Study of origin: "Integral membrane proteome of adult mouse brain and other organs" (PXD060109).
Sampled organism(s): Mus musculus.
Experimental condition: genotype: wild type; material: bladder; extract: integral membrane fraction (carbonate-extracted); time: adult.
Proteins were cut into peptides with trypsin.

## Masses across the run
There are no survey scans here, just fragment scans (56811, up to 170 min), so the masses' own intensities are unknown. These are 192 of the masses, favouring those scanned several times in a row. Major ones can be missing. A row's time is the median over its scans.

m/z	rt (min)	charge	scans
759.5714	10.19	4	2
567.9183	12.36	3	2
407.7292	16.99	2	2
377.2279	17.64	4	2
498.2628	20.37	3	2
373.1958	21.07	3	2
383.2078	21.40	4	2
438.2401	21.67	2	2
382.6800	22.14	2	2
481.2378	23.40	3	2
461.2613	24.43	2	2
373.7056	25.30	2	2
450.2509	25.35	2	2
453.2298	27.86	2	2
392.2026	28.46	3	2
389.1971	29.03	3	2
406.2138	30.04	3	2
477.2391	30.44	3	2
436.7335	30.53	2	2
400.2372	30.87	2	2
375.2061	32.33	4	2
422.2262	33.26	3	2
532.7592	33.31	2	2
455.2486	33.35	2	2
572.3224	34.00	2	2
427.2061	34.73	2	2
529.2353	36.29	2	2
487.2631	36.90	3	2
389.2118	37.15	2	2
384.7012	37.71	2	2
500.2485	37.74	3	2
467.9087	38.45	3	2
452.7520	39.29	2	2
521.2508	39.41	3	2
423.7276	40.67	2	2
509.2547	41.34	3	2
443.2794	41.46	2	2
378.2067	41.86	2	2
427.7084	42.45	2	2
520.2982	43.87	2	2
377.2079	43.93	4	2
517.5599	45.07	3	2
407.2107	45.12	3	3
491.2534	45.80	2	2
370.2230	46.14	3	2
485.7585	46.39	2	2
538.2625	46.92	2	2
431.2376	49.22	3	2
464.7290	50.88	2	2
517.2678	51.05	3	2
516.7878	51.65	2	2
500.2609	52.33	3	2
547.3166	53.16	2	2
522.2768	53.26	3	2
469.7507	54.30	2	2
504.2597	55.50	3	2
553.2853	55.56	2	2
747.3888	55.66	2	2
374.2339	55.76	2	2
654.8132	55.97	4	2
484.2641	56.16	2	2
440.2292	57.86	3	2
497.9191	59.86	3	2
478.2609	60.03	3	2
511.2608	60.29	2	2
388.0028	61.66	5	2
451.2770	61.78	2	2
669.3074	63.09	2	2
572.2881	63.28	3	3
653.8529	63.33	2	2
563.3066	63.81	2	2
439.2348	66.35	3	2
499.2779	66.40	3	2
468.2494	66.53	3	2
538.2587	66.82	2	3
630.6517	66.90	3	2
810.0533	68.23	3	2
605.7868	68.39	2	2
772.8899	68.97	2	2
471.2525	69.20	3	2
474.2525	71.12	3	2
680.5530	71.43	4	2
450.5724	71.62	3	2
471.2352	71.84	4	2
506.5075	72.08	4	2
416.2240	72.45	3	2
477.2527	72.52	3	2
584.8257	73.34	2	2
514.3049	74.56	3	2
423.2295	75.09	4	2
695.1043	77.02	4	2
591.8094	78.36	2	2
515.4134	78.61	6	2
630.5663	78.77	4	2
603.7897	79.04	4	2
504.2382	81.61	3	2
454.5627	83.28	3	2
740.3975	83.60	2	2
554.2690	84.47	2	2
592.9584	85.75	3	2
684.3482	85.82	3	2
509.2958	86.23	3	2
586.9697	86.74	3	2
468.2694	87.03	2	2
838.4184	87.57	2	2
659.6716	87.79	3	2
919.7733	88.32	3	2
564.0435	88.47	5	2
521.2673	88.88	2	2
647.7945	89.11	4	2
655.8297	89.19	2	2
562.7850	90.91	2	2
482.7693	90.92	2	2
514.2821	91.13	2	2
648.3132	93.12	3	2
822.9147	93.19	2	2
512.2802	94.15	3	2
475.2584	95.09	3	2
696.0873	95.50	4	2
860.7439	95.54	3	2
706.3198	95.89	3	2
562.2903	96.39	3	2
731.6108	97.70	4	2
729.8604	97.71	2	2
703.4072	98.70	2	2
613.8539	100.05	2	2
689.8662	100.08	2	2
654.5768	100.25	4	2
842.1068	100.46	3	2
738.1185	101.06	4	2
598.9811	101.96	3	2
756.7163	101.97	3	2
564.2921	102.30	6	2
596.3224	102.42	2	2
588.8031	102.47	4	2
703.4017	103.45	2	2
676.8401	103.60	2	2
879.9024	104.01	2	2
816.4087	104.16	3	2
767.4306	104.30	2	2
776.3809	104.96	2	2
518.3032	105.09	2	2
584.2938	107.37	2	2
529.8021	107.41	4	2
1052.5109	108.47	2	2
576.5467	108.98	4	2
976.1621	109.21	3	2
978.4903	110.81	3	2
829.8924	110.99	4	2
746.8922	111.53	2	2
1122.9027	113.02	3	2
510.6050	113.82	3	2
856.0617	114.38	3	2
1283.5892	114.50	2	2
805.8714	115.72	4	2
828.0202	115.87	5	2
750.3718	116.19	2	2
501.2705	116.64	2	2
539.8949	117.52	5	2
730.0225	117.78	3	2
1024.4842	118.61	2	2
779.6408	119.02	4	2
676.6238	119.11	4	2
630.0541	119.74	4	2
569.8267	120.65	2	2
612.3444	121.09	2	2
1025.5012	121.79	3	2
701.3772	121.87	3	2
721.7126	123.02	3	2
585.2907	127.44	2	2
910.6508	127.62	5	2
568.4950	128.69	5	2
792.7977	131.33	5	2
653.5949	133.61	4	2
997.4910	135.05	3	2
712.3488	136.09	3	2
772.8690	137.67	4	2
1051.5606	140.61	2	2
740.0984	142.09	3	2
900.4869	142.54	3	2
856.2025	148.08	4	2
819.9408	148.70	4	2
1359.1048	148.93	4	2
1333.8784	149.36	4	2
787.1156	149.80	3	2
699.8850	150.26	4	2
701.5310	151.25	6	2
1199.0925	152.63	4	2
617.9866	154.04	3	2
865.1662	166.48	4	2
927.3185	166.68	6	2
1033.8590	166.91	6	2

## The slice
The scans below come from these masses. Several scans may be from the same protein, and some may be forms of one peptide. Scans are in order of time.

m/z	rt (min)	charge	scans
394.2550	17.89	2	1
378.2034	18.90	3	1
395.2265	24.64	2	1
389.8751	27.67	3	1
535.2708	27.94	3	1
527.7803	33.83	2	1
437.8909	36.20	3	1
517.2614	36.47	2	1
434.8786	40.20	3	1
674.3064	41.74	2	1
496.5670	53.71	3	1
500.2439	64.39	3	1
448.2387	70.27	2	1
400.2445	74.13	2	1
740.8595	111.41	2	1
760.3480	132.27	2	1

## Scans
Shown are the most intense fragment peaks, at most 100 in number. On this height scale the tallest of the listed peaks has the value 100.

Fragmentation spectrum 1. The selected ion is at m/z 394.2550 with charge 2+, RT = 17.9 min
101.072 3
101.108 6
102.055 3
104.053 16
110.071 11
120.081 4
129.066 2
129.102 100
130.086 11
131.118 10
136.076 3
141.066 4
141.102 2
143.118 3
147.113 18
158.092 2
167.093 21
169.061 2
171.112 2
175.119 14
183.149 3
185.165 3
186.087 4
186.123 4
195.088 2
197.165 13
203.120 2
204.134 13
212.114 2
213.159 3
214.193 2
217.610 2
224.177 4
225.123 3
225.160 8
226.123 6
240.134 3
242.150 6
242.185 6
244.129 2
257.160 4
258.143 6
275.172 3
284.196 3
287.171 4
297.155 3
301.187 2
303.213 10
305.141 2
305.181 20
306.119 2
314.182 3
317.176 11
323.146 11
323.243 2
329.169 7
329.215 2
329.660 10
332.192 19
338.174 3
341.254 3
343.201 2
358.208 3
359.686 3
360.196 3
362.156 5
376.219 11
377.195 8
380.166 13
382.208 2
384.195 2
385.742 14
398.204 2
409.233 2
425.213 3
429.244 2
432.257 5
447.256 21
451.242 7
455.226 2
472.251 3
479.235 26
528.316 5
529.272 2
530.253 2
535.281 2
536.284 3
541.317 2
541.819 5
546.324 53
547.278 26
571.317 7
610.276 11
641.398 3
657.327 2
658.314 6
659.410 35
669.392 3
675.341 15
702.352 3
Annotated peaks:
y1-H2O: 129.102
y6: 546.324
y7: 659.410
y5: 447.256
y3: 305.181
y1: 147.113
precursor-NH3++: 385.742
y2: 204.134
y4: 376.219
y1-NH3: 130.086
b2-NH3: 225.160
int. VAA: 242.150
b2: 242.185
a1: 101.108
y6-H2O: 528.316
y2-H2O: 186.123
b2-H2O: 224.177
y3-H2O: 287.171
b7: 641.398
y4-H2O: 358.208
int. LVA: 284.196
b3: 341.254
a2: 214.193
b3-H2O: 323.243
y5-H2O: 429.244
int. AAT: 244.129
Proposed peptide: KLVAATGK (near certain)
Source protein: Peroxisomal 2,4-dienoyl-CoA reductase [(3E)-enoyl-CoA-producing] (Decr2, Q9WV68)

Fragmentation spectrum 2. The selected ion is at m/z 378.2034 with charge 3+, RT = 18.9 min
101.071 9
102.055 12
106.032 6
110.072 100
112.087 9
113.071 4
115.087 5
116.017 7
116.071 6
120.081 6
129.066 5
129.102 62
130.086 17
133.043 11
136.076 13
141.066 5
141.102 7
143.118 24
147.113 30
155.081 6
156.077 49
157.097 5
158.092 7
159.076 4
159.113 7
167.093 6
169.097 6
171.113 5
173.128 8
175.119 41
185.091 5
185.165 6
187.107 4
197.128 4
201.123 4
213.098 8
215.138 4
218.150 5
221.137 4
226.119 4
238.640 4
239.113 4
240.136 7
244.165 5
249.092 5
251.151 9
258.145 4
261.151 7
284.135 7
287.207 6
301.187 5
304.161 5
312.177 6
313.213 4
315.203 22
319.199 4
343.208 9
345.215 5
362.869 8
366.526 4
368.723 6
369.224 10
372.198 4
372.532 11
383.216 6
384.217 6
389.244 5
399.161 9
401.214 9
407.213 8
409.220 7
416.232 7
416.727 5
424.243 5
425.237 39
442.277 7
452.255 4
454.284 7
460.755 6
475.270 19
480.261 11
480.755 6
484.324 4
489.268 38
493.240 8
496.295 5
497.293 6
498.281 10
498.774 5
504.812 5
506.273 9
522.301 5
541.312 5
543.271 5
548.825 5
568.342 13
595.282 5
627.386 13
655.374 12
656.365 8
Annotated peaks:
immonium H: 110.072
y1: 156.077
b7++: 425.237
b9++: 489.268
b9-H2O++: 480.261
precursor-NH3+++: 372.532
a1: 101.071
y4: 399.161
immonium R-NH3: 112.087
y2: 213.098
y3: 284.135
b4-NH3++: 261.151
b7-H2O++: 416.232
b9-NH3++: 480.755
b8++: 460.755
y6: 595.282
b3-NH3: 424.243
b7-NH3++: 416.727
precursor-H2O+++: 372.198
b3++: 221.137
Proposed peptide: QRRPPVDAGH (near certain)
Source protein: Small integral membrane protein 13 (Smim13, E9Q942)

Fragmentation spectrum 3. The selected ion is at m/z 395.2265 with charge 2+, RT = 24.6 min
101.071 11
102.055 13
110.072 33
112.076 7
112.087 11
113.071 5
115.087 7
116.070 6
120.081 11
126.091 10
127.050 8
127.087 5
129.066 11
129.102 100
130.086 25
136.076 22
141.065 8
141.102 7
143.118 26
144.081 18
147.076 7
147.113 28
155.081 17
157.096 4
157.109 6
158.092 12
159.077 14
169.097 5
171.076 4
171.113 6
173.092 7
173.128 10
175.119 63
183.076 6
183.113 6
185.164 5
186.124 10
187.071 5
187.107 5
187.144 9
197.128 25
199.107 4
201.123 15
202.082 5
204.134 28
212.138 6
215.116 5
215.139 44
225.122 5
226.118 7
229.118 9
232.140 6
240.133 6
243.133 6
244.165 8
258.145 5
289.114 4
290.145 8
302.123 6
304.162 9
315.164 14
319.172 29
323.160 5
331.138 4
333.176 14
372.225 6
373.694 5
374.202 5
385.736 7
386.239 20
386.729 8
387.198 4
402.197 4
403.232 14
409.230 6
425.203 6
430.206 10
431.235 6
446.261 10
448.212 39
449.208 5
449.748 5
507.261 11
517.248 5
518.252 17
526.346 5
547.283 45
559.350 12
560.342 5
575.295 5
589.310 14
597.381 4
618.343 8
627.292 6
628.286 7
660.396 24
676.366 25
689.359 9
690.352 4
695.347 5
Annotated peaks: none made
Proposed peptide: unassigned

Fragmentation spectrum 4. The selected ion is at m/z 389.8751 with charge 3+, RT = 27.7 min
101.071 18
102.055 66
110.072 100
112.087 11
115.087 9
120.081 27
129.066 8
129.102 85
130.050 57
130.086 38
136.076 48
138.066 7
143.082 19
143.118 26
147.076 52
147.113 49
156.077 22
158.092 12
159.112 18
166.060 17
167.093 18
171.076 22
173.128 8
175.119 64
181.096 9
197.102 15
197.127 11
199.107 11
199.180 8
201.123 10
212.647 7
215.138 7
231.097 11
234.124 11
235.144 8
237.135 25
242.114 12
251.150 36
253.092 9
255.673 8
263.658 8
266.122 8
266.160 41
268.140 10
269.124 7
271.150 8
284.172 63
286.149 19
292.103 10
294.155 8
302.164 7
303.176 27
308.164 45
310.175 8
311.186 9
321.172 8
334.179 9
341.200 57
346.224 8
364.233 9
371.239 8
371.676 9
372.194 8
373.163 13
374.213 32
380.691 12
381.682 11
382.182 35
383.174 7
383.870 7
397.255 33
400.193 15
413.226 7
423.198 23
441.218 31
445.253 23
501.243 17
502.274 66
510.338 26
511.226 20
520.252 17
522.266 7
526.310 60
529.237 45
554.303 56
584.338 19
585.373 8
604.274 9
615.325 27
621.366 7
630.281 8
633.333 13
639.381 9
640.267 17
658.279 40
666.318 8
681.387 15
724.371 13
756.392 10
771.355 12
Annotated peaks:
immonium H: 110.072
y1-H2O: 129.102
a1: 102.055
y2: 284.172
y1: 147.113
b4: 529.237
y2-H2O: 266.160
b5: 658.279
y1-NH3: 130.086
b3-H2O: 382.182
y3: 397.255
y4: 510.338
b4-H2O: 511.226
b2: 286.149
a4: 501.243
b5-H2O: 640.267
b3: 400.193
b6: 771.355
immonium R-NH3: 112.087
b2-H2O: 268.140
y5-H2O++: 311.186
y5: 639.381
int. LIH: 364.233
a5: 630.281
a3: 372.194
y4++: 255.673
y5-H2O: 621.366
precursor-H2O+++: 383.870
b2-NH3: 269.124
Proposed peptide: ERNEELIHK (near certain)
Source protein: Lysophospholipase D GDPD3 (Gdpd3, Q99LY2)

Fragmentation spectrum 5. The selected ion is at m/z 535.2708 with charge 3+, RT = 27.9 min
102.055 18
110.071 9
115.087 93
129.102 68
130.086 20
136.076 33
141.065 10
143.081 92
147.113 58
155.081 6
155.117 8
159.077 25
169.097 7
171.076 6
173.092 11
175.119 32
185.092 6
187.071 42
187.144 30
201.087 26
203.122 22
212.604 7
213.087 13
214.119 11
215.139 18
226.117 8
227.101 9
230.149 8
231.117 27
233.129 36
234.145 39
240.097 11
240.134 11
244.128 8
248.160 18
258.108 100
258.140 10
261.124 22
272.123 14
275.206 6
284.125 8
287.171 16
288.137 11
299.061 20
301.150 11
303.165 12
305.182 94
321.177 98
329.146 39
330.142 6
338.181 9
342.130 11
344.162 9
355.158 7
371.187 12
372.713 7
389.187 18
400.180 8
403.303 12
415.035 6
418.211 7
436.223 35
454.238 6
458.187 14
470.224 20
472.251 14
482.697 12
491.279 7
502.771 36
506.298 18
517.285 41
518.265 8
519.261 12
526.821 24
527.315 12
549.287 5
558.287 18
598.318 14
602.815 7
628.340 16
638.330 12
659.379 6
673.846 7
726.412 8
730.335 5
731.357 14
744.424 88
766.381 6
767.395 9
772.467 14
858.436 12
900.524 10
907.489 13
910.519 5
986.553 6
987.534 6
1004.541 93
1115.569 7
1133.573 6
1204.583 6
Annotated peaks:
b3: 258.108
a2: 115.087
y8: 1004.541
b2: 143.081
y6: 744.424
y1-H2O: 129.102
y1: 147.113
b4: 329.146
y8++: 502.771
immonium Y: 136.076
int. PEDK: 470.224
y1-NH3: 130.086
immonium E: 102.055
y9-H2O++: 558.287
y13++: 731.357
int. AAE: 272.123
int. PEDKK: 598.318
y7: 907.489
y3: 403.303
y11++: 638.330
a4: 301.150
b3-H2O: 240.097
int. PED: 342.130
int. AAA: 214.119
b5: 400.180
y6-H2O: 726.412
y9-H2O: 1115.569
y10++: 602.815
y12++: 673.846
y6++: 372.713
y2: 275.206
y9: 1133.573
int. PYPEDK: 730.335
Proposed peptide: AADAAAEPYPEDKKK (near certain)
Source protein: Calcium uptake protein 1, mitochondrial (Micu1, Q8VCX5)

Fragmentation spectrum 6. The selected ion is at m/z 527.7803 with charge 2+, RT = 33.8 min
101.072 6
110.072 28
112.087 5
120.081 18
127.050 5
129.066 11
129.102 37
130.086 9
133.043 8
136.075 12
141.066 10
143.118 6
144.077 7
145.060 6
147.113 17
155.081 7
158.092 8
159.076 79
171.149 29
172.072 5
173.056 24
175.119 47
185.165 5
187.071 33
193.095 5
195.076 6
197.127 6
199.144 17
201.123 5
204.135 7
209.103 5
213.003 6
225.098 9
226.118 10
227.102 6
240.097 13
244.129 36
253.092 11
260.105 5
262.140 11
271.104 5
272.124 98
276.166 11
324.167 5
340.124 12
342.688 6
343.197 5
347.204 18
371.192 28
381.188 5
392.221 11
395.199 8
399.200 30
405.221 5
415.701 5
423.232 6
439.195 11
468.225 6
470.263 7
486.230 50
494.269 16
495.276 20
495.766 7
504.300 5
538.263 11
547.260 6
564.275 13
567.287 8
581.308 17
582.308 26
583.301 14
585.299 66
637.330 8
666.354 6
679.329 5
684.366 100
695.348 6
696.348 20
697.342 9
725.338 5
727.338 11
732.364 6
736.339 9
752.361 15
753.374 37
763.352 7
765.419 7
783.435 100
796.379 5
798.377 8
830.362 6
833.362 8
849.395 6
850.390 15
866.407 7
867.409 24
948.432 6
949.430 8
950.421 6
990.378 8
Annotated peaks:
y7: 783.435
y6: 684.366
b3: 272.124
y5: 585.299
y4: 486.230
y1-H2O: 129.102
a3: 244.129
y3: 399.200
int. VV-CO: 171.149
immonium H: 110.072
b4: 371.192
b2: 173.056
y1: 147.113
int. VV: 199.144
int. SHD: 340.124
y2: 262.140
y7++: 392.221
int. VSHD: 439.195
int. HD: 253.092
y1-NH3: 130.086
int. SH: 225.098
y5-H2O: 567.287
b5: 470.263
y7-H2O: 765.419
a2: 145.060
y6-H2O: 666.354
y6++: 342.688
int. VVSH: 423.232
y4-H2O: 468.225
a4: 343.197
int. VSH: 324.167
y3-H2O: 381.188
Proposed peptide: DGVVVVSHDK (near certain)
Source protein: Lysophospholipase D GDPD3 (Gdpd3, Q99LY2)
Likely also present: DANGNSFATR (2+), giving y1 175.119, b2 187.071, y2 276.166, y3 347.204, y4 494.269, y5 581.308, y6 695.348, y8 866.407

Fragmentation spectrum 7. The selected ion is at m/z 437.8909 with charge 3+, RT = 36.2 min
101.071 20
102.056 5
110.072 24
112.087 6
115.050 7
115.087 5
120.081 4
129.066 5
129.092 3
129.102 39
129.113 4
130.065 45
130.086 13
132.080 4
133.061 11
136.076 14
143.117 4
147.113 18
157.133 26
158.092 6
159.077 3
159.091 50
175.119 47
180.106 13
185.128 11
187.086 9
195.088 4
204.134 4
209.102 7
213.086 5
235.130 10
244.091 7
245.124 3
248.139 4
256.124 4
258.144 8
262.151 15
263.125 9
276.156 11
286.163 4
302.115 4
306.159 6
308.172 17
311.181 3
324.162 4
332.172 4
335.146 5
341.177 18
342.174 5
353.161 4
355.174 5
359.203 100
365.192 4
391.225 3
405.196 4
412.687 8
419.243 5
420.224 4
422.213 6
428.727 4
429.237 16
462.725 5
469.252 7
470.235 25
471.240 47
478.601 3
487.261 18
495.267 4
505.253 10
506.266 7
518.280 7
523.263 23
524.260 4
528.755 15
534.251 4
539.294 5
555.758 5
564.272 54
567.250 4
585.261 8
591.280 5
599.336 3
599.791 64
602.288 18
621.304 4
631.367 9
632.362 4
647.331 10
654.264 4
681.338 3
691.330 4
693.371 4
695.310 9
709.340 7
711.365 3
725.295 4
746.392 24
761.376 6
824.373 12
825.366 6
Annotated peaks:
y10++: 599.791
y9++: 564.272
y1: 175.119
y7++: 471.240
a2: 157.133
immonium H: 110.072
y8++: 528.755
b2: 185.128
immonium R-NH3: 112.087
y1-NH3: 158.092
y9-NH3++: 555.758
immonium E: 102.056
y10-NH3++: 591.280
y7-NH3++: 462.725
immonium R: 129.113
y6++: 391.225
Proposed peptide: LAADC(cam)AHELRR (near certain)
Source protein: Dehydrogenase/reductase SDR family member 1 (Dhrs1, Q99L04)
Likely also present: VAHGGTWDQPSR (3+), giving y2 262.151, b3 308.172, y3 359.203, b4 365.192, b5 422.213, y4 487.261, b6 523.263, y5 602.288, b7 709.340, b8 824.373

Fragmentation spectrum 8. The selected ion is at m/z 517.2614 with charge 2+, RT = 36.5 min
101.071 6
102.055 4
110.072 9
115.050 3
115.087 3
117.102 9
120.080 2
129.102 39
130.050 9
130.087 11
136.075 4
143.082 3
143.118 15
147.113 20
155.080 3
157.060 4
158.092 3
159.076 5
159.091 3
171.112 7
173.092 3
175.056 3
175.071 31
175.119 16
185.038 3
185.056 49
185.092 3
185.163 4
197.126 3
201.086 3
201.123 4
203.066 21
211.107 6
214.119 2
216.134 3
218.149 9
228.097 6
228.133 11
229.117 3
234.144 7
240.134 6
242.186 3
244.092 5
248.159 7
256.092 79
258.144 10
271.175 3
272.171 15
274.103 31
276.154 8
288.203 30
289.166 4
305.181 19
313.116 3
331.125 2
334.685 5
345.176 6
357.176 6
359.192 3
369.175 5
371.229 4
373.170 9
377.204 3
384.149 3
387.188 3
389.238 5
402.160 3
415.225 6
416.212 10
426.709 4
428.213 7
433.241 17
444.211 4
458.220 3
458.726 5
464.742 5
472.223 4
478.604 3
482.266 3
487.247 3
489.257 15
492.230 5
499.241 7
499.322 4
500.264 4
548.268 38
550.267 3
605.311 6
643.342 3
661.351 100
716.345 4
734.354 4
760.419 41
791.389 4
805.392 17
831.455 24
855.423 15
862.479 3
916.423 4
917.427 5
Annotated peaks:
y6: 661.351
b3-H2O: 256.092
b2-H2O: 185.056
y7: 760.419
y1-H2O: 129.102
y5: 548.268
a2: 175.071
b3: 274.103
y8: 831.455
b2: 203.066
y1: 147.113
y3: 305.181
y4: 433.241
int. AV-CO: 143.118
y1-NH3: 130.087
y4-NH3: 416.212
int. SAV: 258.144
y2: 218.149
b4: 373.170
int. AV: 171.112
a4: 345.176
immonium Q: 101.071
int. SAV-H2O: 240.134
int. LDQ: 357.176
int. SA: 159.076
int. DQ: 244.092
y2-NH3: 201.123
int. LDQS: 444.211
int. SAVL: 371.229
int. LD: 229.117
int. DQS-H2O: 313.116
int. DQSA: 402.160
y6-H2O: 643.342
int. DQS: 331.125
Proposed peptide: DSAVLDQSAK (near certain)
Source protein: Rab11 family-interacting protein 5 (Rab11fip5, Q8R361)

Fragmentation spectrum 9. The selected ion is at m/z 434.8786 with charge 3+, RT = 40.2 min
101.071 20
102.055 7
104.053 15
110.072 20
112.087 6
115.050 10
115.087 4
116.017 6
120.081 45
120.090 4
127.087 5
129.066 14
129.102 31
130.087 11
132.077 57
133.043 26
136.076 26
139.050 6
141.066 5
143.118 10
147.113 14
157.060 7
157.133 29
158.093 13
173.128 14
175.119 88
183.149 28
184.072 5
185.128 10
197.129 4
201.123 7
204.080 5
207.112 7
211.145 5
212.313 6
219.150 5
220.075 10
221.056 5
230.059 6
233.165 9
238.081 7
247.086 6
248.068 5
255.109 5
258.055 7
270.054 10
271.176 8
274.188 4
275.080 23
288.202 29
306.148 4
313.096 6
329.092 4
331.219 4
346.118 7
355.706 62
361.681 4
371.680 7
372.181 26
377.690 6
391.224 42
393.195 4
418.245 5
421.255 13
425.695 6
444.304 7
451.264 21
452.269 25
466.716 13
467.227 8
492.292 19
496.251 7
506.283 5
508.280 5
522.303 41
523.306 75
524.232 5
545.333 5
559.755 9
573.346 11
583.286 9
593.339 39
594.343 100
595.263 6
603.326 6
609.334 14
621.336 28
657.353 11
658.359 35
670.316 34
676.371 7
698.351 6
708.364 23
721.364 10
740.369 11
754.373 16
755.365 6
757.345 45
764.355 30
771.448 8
Compared with scan 7, the neutral mass is about 9.04 Da lighter. Recurring here: that scan's b2, y1 and y6++. Moved by the same mass, divided by the ion's charge: that scan's y8++ to 524.232, y9++ to 559.755.
Annotated peaks:
y1: 175.119
y5++: 355.706
y6++: 391.224
a2: 157.133
immonium H: 110.072
y1-NH3: 158.093
y4: 573.346
b2: 185.128
y9++: 559.755
immonium E: 102.055
y3: 444.304
immonium R-NH3: 112.087
y8++: 524.232
y2: 331.219
Proposed peptide: LAADC(triox)AHELRR (very likely)
Source protein: Dehydrogenase/reductase SDR family member 1 (Dhrs1, Q99L04)

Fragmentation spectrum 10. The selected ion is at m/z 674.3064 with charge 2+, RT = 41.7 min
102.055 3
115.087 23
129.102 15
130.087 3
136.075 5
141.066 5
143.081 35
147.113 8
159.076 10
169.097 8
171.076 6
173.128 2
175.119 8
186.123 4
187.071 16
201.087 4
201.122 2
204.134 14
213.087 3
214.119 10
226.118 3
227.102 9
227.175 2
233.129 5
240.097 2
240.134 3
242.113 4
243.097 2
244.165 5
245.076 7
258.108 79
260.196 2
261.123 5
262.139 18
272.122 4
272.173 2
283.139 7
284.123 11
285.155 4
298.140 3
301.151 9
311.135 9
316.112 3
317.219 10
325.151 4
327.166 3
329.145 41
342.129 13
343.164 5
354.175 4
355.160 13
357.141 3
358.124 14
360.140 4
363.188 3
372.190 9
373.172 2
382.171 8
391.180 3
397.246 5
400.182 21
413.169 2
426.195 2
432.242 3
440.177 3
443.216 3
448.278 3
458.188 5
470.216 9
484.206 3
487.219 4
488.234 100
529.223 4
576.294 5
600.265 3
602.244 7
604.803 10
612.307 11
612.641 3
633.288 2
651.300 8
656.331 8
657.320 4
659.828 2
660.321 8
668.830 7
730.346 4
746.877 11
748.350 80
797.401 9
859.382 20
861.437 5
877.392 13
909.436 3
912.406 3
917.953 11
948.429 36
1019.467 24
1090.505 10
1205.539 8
Against scan 5, this peptide measures about 256.19 Da lighter. Recurring here: scan 5's b2, b3, b4, b5 and y1. Shifted by that mass: scan 5's y6 to 488.234 (y4 here), y7 to 651.300 (y5 here), y8 to 748.350 (y6 here), y9 to 877.392 (y7 here).
Annotated peaks:
y4: 488.234
y6: 748.350
b3: 258.108
b4: 329.145
y8: 948.429
b2: 143.081
y9: 1019.467
a2: 115.087
b5: 400.182
y7-H2O: 859.382
y2: 262.139
int. AD: 187.071
y1-H2O: 129.102
int. PED: 342.129
y7: 877.392
int. AD-CO: 159.076
int. AAA: 214.119
y10: 1090.505
a4: 301.151
a5: 372.190
int. EP: 227.102
b4-H2O: 311.135
y5: 651.300
y11: 1205.539
y1: 147.113
b5-H2O: 382.171
int. ED: 245.076
int. PYPED: 602.244
int. PY: 261.123
immonium Y: 136.075
int. PY-CO: 233.129
int. AAE: 272.122
y6-H2O: 730.346
int. AE: 201.087
int. EPYP: 487.219
immonium E: 102.055
y3: 391.180
int. AEP: 298.140
b7: 600.265
y1-NH3: 130.087
y3-H2O: 373.172
b3-H2O: 240.097
y5-H2O: 633.288
Proposed peptide: AADAAAEPYPEDK (near certain)
Source protein: Calcium uptake protein 1, mitochondrial (Micu1, Q8VCX5)

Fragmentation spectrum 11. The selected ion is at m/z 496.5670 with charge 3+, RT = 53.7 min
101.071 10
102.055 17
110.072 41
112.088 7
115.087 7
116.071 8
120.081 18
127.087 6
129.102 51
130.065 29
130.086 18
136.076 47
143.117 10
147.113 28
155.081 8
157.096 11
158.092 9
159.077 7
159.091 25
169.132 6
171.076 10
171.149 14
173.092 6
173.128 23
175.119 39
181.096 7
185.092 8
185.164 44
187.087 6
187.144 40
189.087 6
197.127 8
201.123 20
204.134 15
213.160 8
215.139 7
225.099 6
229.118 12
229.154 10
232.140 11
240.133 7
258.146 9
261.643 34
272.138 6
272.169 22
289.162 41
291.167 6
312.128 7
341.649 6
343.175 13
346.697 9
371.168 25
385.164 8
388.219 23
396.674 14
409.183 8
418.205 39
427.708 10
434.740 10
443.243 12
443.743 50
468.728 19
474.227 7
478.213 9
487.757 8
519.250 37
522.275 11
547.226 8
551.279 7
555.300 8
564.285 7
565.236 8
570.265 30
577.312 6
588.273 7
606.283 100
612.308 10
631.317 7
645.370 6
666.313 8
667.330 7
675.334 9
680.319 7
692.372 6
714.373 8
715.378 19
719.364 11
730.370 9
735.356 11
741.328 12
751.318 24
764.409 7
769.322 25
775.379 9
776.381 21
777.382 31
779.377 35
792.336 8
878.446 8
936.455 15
Annotated peaks:
y6: 606.283
immonium H: 110.072
y3: 289.162
y4: 418.205
y1: 175.119
y5: 519.250
b7: 769.322
immonium W: 159.091
b7-H2O: 751.318
immonium E: 102.055
a7: 741.328
y2: 232.140
a2: 157.096
y7: 719.364
y1-NH3: 158.092
b5-H2O: 478.213
b2: 185.092
b4: 409.183
b6-H2O: 565.236
b7++: 385.164
immonium R-NH3: 112.088
int. SHS: 312.128
y6-H2O: 588.273
y3-NH3: 272.138
Proposed peptide: SPSHSSWLSTEGGR (near certain)
Source protein: Rab11 family-interacting protein 5 (Rab11fip5, Q8R361)

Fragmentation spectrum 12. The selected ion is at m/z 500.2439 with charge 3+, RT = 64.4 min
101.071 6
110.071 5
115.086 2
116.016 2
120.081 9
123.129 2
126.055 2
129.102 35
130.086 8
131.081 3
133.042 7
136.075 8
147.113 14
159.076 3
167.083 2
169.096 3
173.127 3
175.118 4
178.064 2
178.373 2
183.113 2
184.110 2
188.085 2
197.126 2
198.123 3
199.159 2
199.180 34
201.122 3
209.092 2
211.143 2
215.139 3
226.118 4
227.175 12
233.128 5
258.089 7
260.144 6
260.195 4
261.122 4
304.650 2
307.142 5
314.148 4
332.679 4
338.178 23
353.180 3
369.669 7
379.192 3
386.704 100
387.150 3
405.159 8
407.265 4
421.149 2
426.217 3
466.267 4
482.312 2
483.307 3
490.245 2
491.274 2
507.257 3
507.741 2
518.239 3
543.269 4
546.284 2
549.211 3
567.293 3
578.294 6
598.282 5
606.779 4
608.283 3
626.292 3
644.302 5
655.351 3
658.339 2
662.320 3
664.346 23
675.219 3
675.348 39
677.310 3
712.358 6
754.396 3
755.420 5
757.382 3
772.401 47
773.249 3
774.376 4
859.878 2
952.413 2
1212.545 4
Annotated peaks:
y1-H2O: 129.102
y5: 664.346
y1: 147.113
immonium F: 120.081
immonium Y: 136.075
y1-NH3: 130.086
immonium C(cam): 133.042
immonium Q: 101.071
y9++: 606.779
y3: 407.265
y2: 260.195
y5++: 332.679
y9: 1212.545
a2: 131.081
y4: 567.293
y10-NH3++: 662.320
b2: 159.076
Proposed peptide: ASKPYC(cam)QPC(cam)FLK (near certain)
Source protein: Transforming growth factor beta-1-induced transcript 1 protein (Tgfb1i1, Q62219)

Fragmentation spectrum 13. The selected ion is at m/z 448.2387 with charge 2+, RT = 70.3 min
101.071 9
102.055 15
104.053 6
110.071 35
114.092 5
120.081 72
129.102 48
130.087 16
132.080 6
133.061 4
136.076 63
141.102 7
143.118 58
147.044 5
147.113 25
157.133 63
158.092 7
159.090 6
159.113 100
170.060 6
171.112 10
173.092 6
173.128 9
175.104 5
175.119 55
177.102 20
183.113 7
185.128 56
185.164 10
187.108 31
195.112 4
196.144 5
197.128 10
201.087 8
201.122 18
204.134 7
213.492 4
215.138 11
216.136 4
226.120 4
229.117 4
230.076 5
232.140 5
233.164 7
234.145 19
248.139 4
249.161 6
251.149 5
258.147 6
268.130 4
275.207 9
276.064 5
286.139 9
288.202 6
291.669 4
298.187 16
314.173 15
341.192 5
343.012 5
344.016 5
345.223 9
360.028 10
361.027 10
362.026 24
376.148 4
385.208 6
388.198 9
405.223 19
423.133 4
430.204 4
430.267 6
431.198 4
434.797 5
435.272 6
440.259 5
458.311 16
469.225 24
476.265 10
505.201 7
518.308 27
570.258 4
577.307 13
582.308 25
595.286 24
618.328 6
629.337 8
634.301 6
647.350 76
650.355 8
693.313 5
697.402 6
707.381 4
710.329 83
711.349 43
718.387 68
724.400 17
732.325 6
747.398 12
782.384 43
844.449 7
Annotated peaks:
y5-CH4SO: 647.350
immonium F: 120.081
y6-CH4SO: 718.387
a2: 157.133
b2: 185.128
y1: 175.119
y6: 782.384
y5: 711.349
y4-CH4SO: 518.308
y4: 582.308
y3: 469.225
y3-CH4SO: 405.223
b3: 314.173
immonium E: 102.055
y1-NH3: 158.092
immonium M: 104.053
Proposed peptide: IAEIFM(ox)R (near certain)
Source protein: Peroxisomal 2,4-dienoyl-CoA reductase [(3E)-enoyl-CoA-producing] (Decr2, Q9WV68)

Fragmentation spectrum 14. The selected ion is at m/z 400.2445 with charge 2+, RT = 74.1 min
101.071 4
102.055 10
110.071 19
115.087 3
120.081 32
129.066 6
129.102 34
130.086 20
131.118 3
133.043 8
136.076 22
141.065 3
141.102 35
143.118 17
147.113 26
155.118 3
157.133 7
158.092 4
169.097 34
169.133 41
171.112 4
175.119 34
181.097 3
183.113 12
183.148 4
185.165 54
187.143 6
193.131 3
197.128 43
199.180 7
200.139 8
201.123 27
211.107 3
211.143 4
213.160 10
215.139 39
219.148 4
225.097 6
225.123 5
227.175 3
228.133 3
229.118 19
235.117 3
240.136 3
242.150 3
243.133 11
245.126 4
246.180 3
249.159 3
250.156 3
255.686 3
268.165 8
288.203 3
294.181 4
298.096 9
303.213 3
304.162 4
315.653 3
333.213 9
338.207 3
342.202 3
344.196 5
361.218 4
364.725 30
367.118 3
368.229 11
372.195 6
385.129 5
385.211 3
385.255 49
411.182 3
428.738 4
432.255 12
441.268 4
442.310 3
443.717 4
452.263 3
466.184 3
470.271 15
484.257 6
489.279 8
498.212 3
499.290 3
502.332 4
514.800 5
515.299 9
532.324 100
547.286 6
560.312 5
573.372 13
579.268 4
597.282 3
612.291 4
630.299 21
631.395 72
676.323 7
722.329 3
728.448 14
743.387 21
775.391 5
Annotated peaks:
y4: 532.324
y5: 631.395
y3: 385.255
a2: 141.102
b2: 169.097
y1: 175.119
immonium F: 120.081
y6++: 364.725
y6: 728.448
y3-NH3: 368.229
y4-NH3: 515.299
b3: 268.165
int. PVF: 344.196
y1-NH3: 158.092
y2: 288.203
b3-H2O: 250.156
Proposed peptide: APVFPIR (near certain)
Source protein: Lysophospholipase D GDPD3 (Gdpd3, Q99LY2)
Likely also present: LVELLC(cam)HSVK (3+), giving y1 147.113, b2 213.160, y2 246.180, y3 333.213, b3 342.202, y4 470.271, y5 630.299, y6 743.387

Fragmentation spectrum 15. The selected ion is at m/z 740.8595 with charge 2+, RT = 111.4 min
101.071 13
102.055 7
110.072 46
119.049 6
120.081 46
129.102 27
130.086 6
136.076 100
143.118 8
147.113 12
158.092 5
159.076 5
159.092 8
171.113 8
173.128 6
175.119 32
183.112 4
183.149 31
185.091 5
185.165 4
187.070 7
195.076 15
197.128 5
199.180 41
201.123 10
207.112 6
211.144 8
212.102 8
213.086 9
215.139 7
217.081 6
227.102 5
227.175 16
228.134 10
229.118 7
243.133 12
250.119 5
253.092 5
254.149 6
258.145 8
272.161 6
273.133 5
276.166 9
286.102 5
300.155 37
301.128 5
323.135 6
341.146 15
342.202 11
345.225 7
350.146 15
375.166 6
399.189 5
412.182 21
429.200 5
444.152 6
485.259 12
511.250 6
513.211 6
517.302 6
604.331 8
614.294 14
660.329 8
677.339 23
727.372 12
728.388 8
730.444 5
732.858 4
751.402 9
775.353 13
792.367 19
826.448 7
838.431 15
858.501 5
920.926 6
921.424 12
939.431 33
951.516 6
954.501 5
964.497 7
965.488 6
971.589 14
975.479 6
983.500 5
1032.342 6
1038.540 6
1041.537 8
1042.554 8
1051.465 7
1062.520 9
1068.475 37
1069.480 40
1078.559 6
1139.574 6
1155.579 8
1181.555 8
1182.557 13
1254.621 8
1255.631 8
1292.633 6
Annotated peaks:
immonium F: 120.081
y8 M+1: 1069.480
b3: 300.155
y8: 1068.475
y7: 939.431
y1: 175.119
y5: 677.339
y6: 792.367
immonium Q: 101.071
y7-H2O: 921.424
int. DLL: 342.202
y2: 276.166
y9: 1181.555
b2: 187.070
immonium E: 102.055
y8-NH3: 1051.465
a3: 272.161
y4: 517.302
y1-NH3: 158.092
a2: 159.076
Proposed peptide: ADLLEFDC(cam)QLTR (near certain)
Source protein: Lysophospholipase D GDPD3 (Gdpd3, Q99LY2)

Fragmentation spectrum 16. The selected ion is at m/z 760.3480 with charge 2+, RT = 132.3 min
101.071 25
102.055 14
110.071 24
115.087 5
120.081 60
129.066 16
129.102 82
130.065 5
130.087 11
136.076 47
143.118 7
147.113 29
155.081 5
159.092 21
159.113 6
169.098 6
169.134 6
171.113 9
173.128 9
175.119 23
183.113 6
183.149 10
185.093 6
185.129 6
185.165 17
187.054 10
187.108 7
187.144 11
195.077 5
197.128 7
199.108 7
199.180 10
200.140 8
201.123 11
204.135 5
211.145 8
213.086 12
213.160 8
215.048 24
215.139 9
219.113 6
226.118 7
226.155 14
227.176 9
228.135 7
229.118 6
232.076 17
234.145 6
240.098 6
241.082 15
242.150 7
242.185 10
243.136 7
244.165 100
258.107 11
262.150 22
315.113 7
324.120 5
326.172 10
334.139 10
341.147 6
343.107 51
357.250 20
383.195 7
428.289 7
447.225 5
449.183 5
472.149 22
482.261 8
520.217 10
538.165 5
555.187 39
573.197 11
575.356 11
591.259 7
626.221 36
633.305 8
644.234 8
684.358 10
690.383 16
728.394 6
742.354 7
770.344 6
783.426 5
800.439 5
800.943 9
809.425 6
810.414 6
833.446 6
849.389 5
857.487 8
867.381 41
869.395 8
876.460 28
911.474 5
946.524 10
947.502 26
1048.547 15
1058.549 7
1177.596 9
Annotated peaks:
y2: 244.165
y1-H2O: 129.102
immonium F: 120.081
b3: 343.107
b5-H2O: 555.187
b6-H2O: 626.221
y1: 147.113
y7: 876.460
y8: 947.502
immonium Q: 101.071
b2: 215.048
b4: 472.149
immonium W: 159.092
y3: 357.250
y6: 690.383
y9: 1048.547
immonium E: 102.055
y2-H2O: 226.155
y5: 575.356
y1-NH3: 130.087
b5: 573.197
int. QE: 258.107
int. DFA: 334.139
int. LP-CO: 183.149
int. AWDF: 520.217
a2: 187.054
y10: 1177.596
b6: 644.234
int. LP: 211.145
a3: 315.113
y4: 428.289
int. QE-H2O: 240.098
int. AL: 185.129
int. FA: 219.113
int. DFAL: 447.225
int. WDF: 449.183
Proposed peptide: C(pyrocam)AQETAWDFALPK (likely)
Source protein: Calcium uptake protein 1, mitochondrial (Micu1, Q8VCX5), if the peptide is right

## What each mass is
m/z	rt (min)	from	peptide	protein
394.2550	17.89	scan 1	KLVAATGK	Decr2
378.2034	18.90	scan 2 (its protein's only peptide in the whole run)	QRRPPVDAGH	Smim13 (rests on one peptide)
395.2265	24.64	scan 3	unlabelled	-
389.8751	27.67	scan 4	ERNEELIHK	Gdpd3
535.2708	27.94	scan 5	AADAAAEPYPEDKKK	Micu1
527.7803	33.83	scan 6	DGVVVVSHDK	Gdpd3
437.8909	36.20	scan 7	LAADC(cam)AHELRR	Dhrs1
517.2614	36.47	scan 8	DSAVLDQSAK	Rab11fip5
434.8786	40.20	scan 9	LAADC(triox)AHELRR	Dhrs1
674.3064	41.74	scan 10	AADAAAEPYPEDK	Micu1
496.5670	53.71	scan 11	SPSHSSWLSTEGGR	Rab11fip5
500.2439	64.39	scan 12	ASKPYC(cam)QPC(cam)FLK	Tgfb1i1
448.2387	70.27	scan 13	IAEIFM(ox)R	Decr2
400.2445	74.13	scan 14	APVFPIR	Gdpd3
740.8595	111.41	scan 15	ADLLEFDC(cam)QLTR	Gdpd3
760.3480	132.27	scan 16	C(pyrocam)AQETAWDFALPK (uncertain)	Micu1, if the peptide is right

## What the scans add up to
- Scans 1 and 13: 2 peptides of Peroxisomal 2,4-dienoyl-CoA reductase [(3E)-enoyl-CoA-producing] (Decr2, Q9WV68). These scans cover residues 44-50 and 71-78 of its 292 residues.
- Scans 4, 6, 14 and 15: 4 peptides of Lysophospholipase D GDPD3 (Gdpd3, Q99LY2). These scans cover residues 34-40, 67-88 and 153-161 of its 330 residues.
- Scans 5 and 10: 2 peptides of Calcium uptake protein 1, mitochondrial (Micu1, Q8VCX5). These scans cover residues 89-103 of its 477 residues. Scan 16 may belong here too.
- Scans 8 and 11: 2 peptides of Rab11 family-interacting protein 5 (Rab11fip5, Q8R361). These scans cover residues 278-291 and 579-588 of its 645 residues.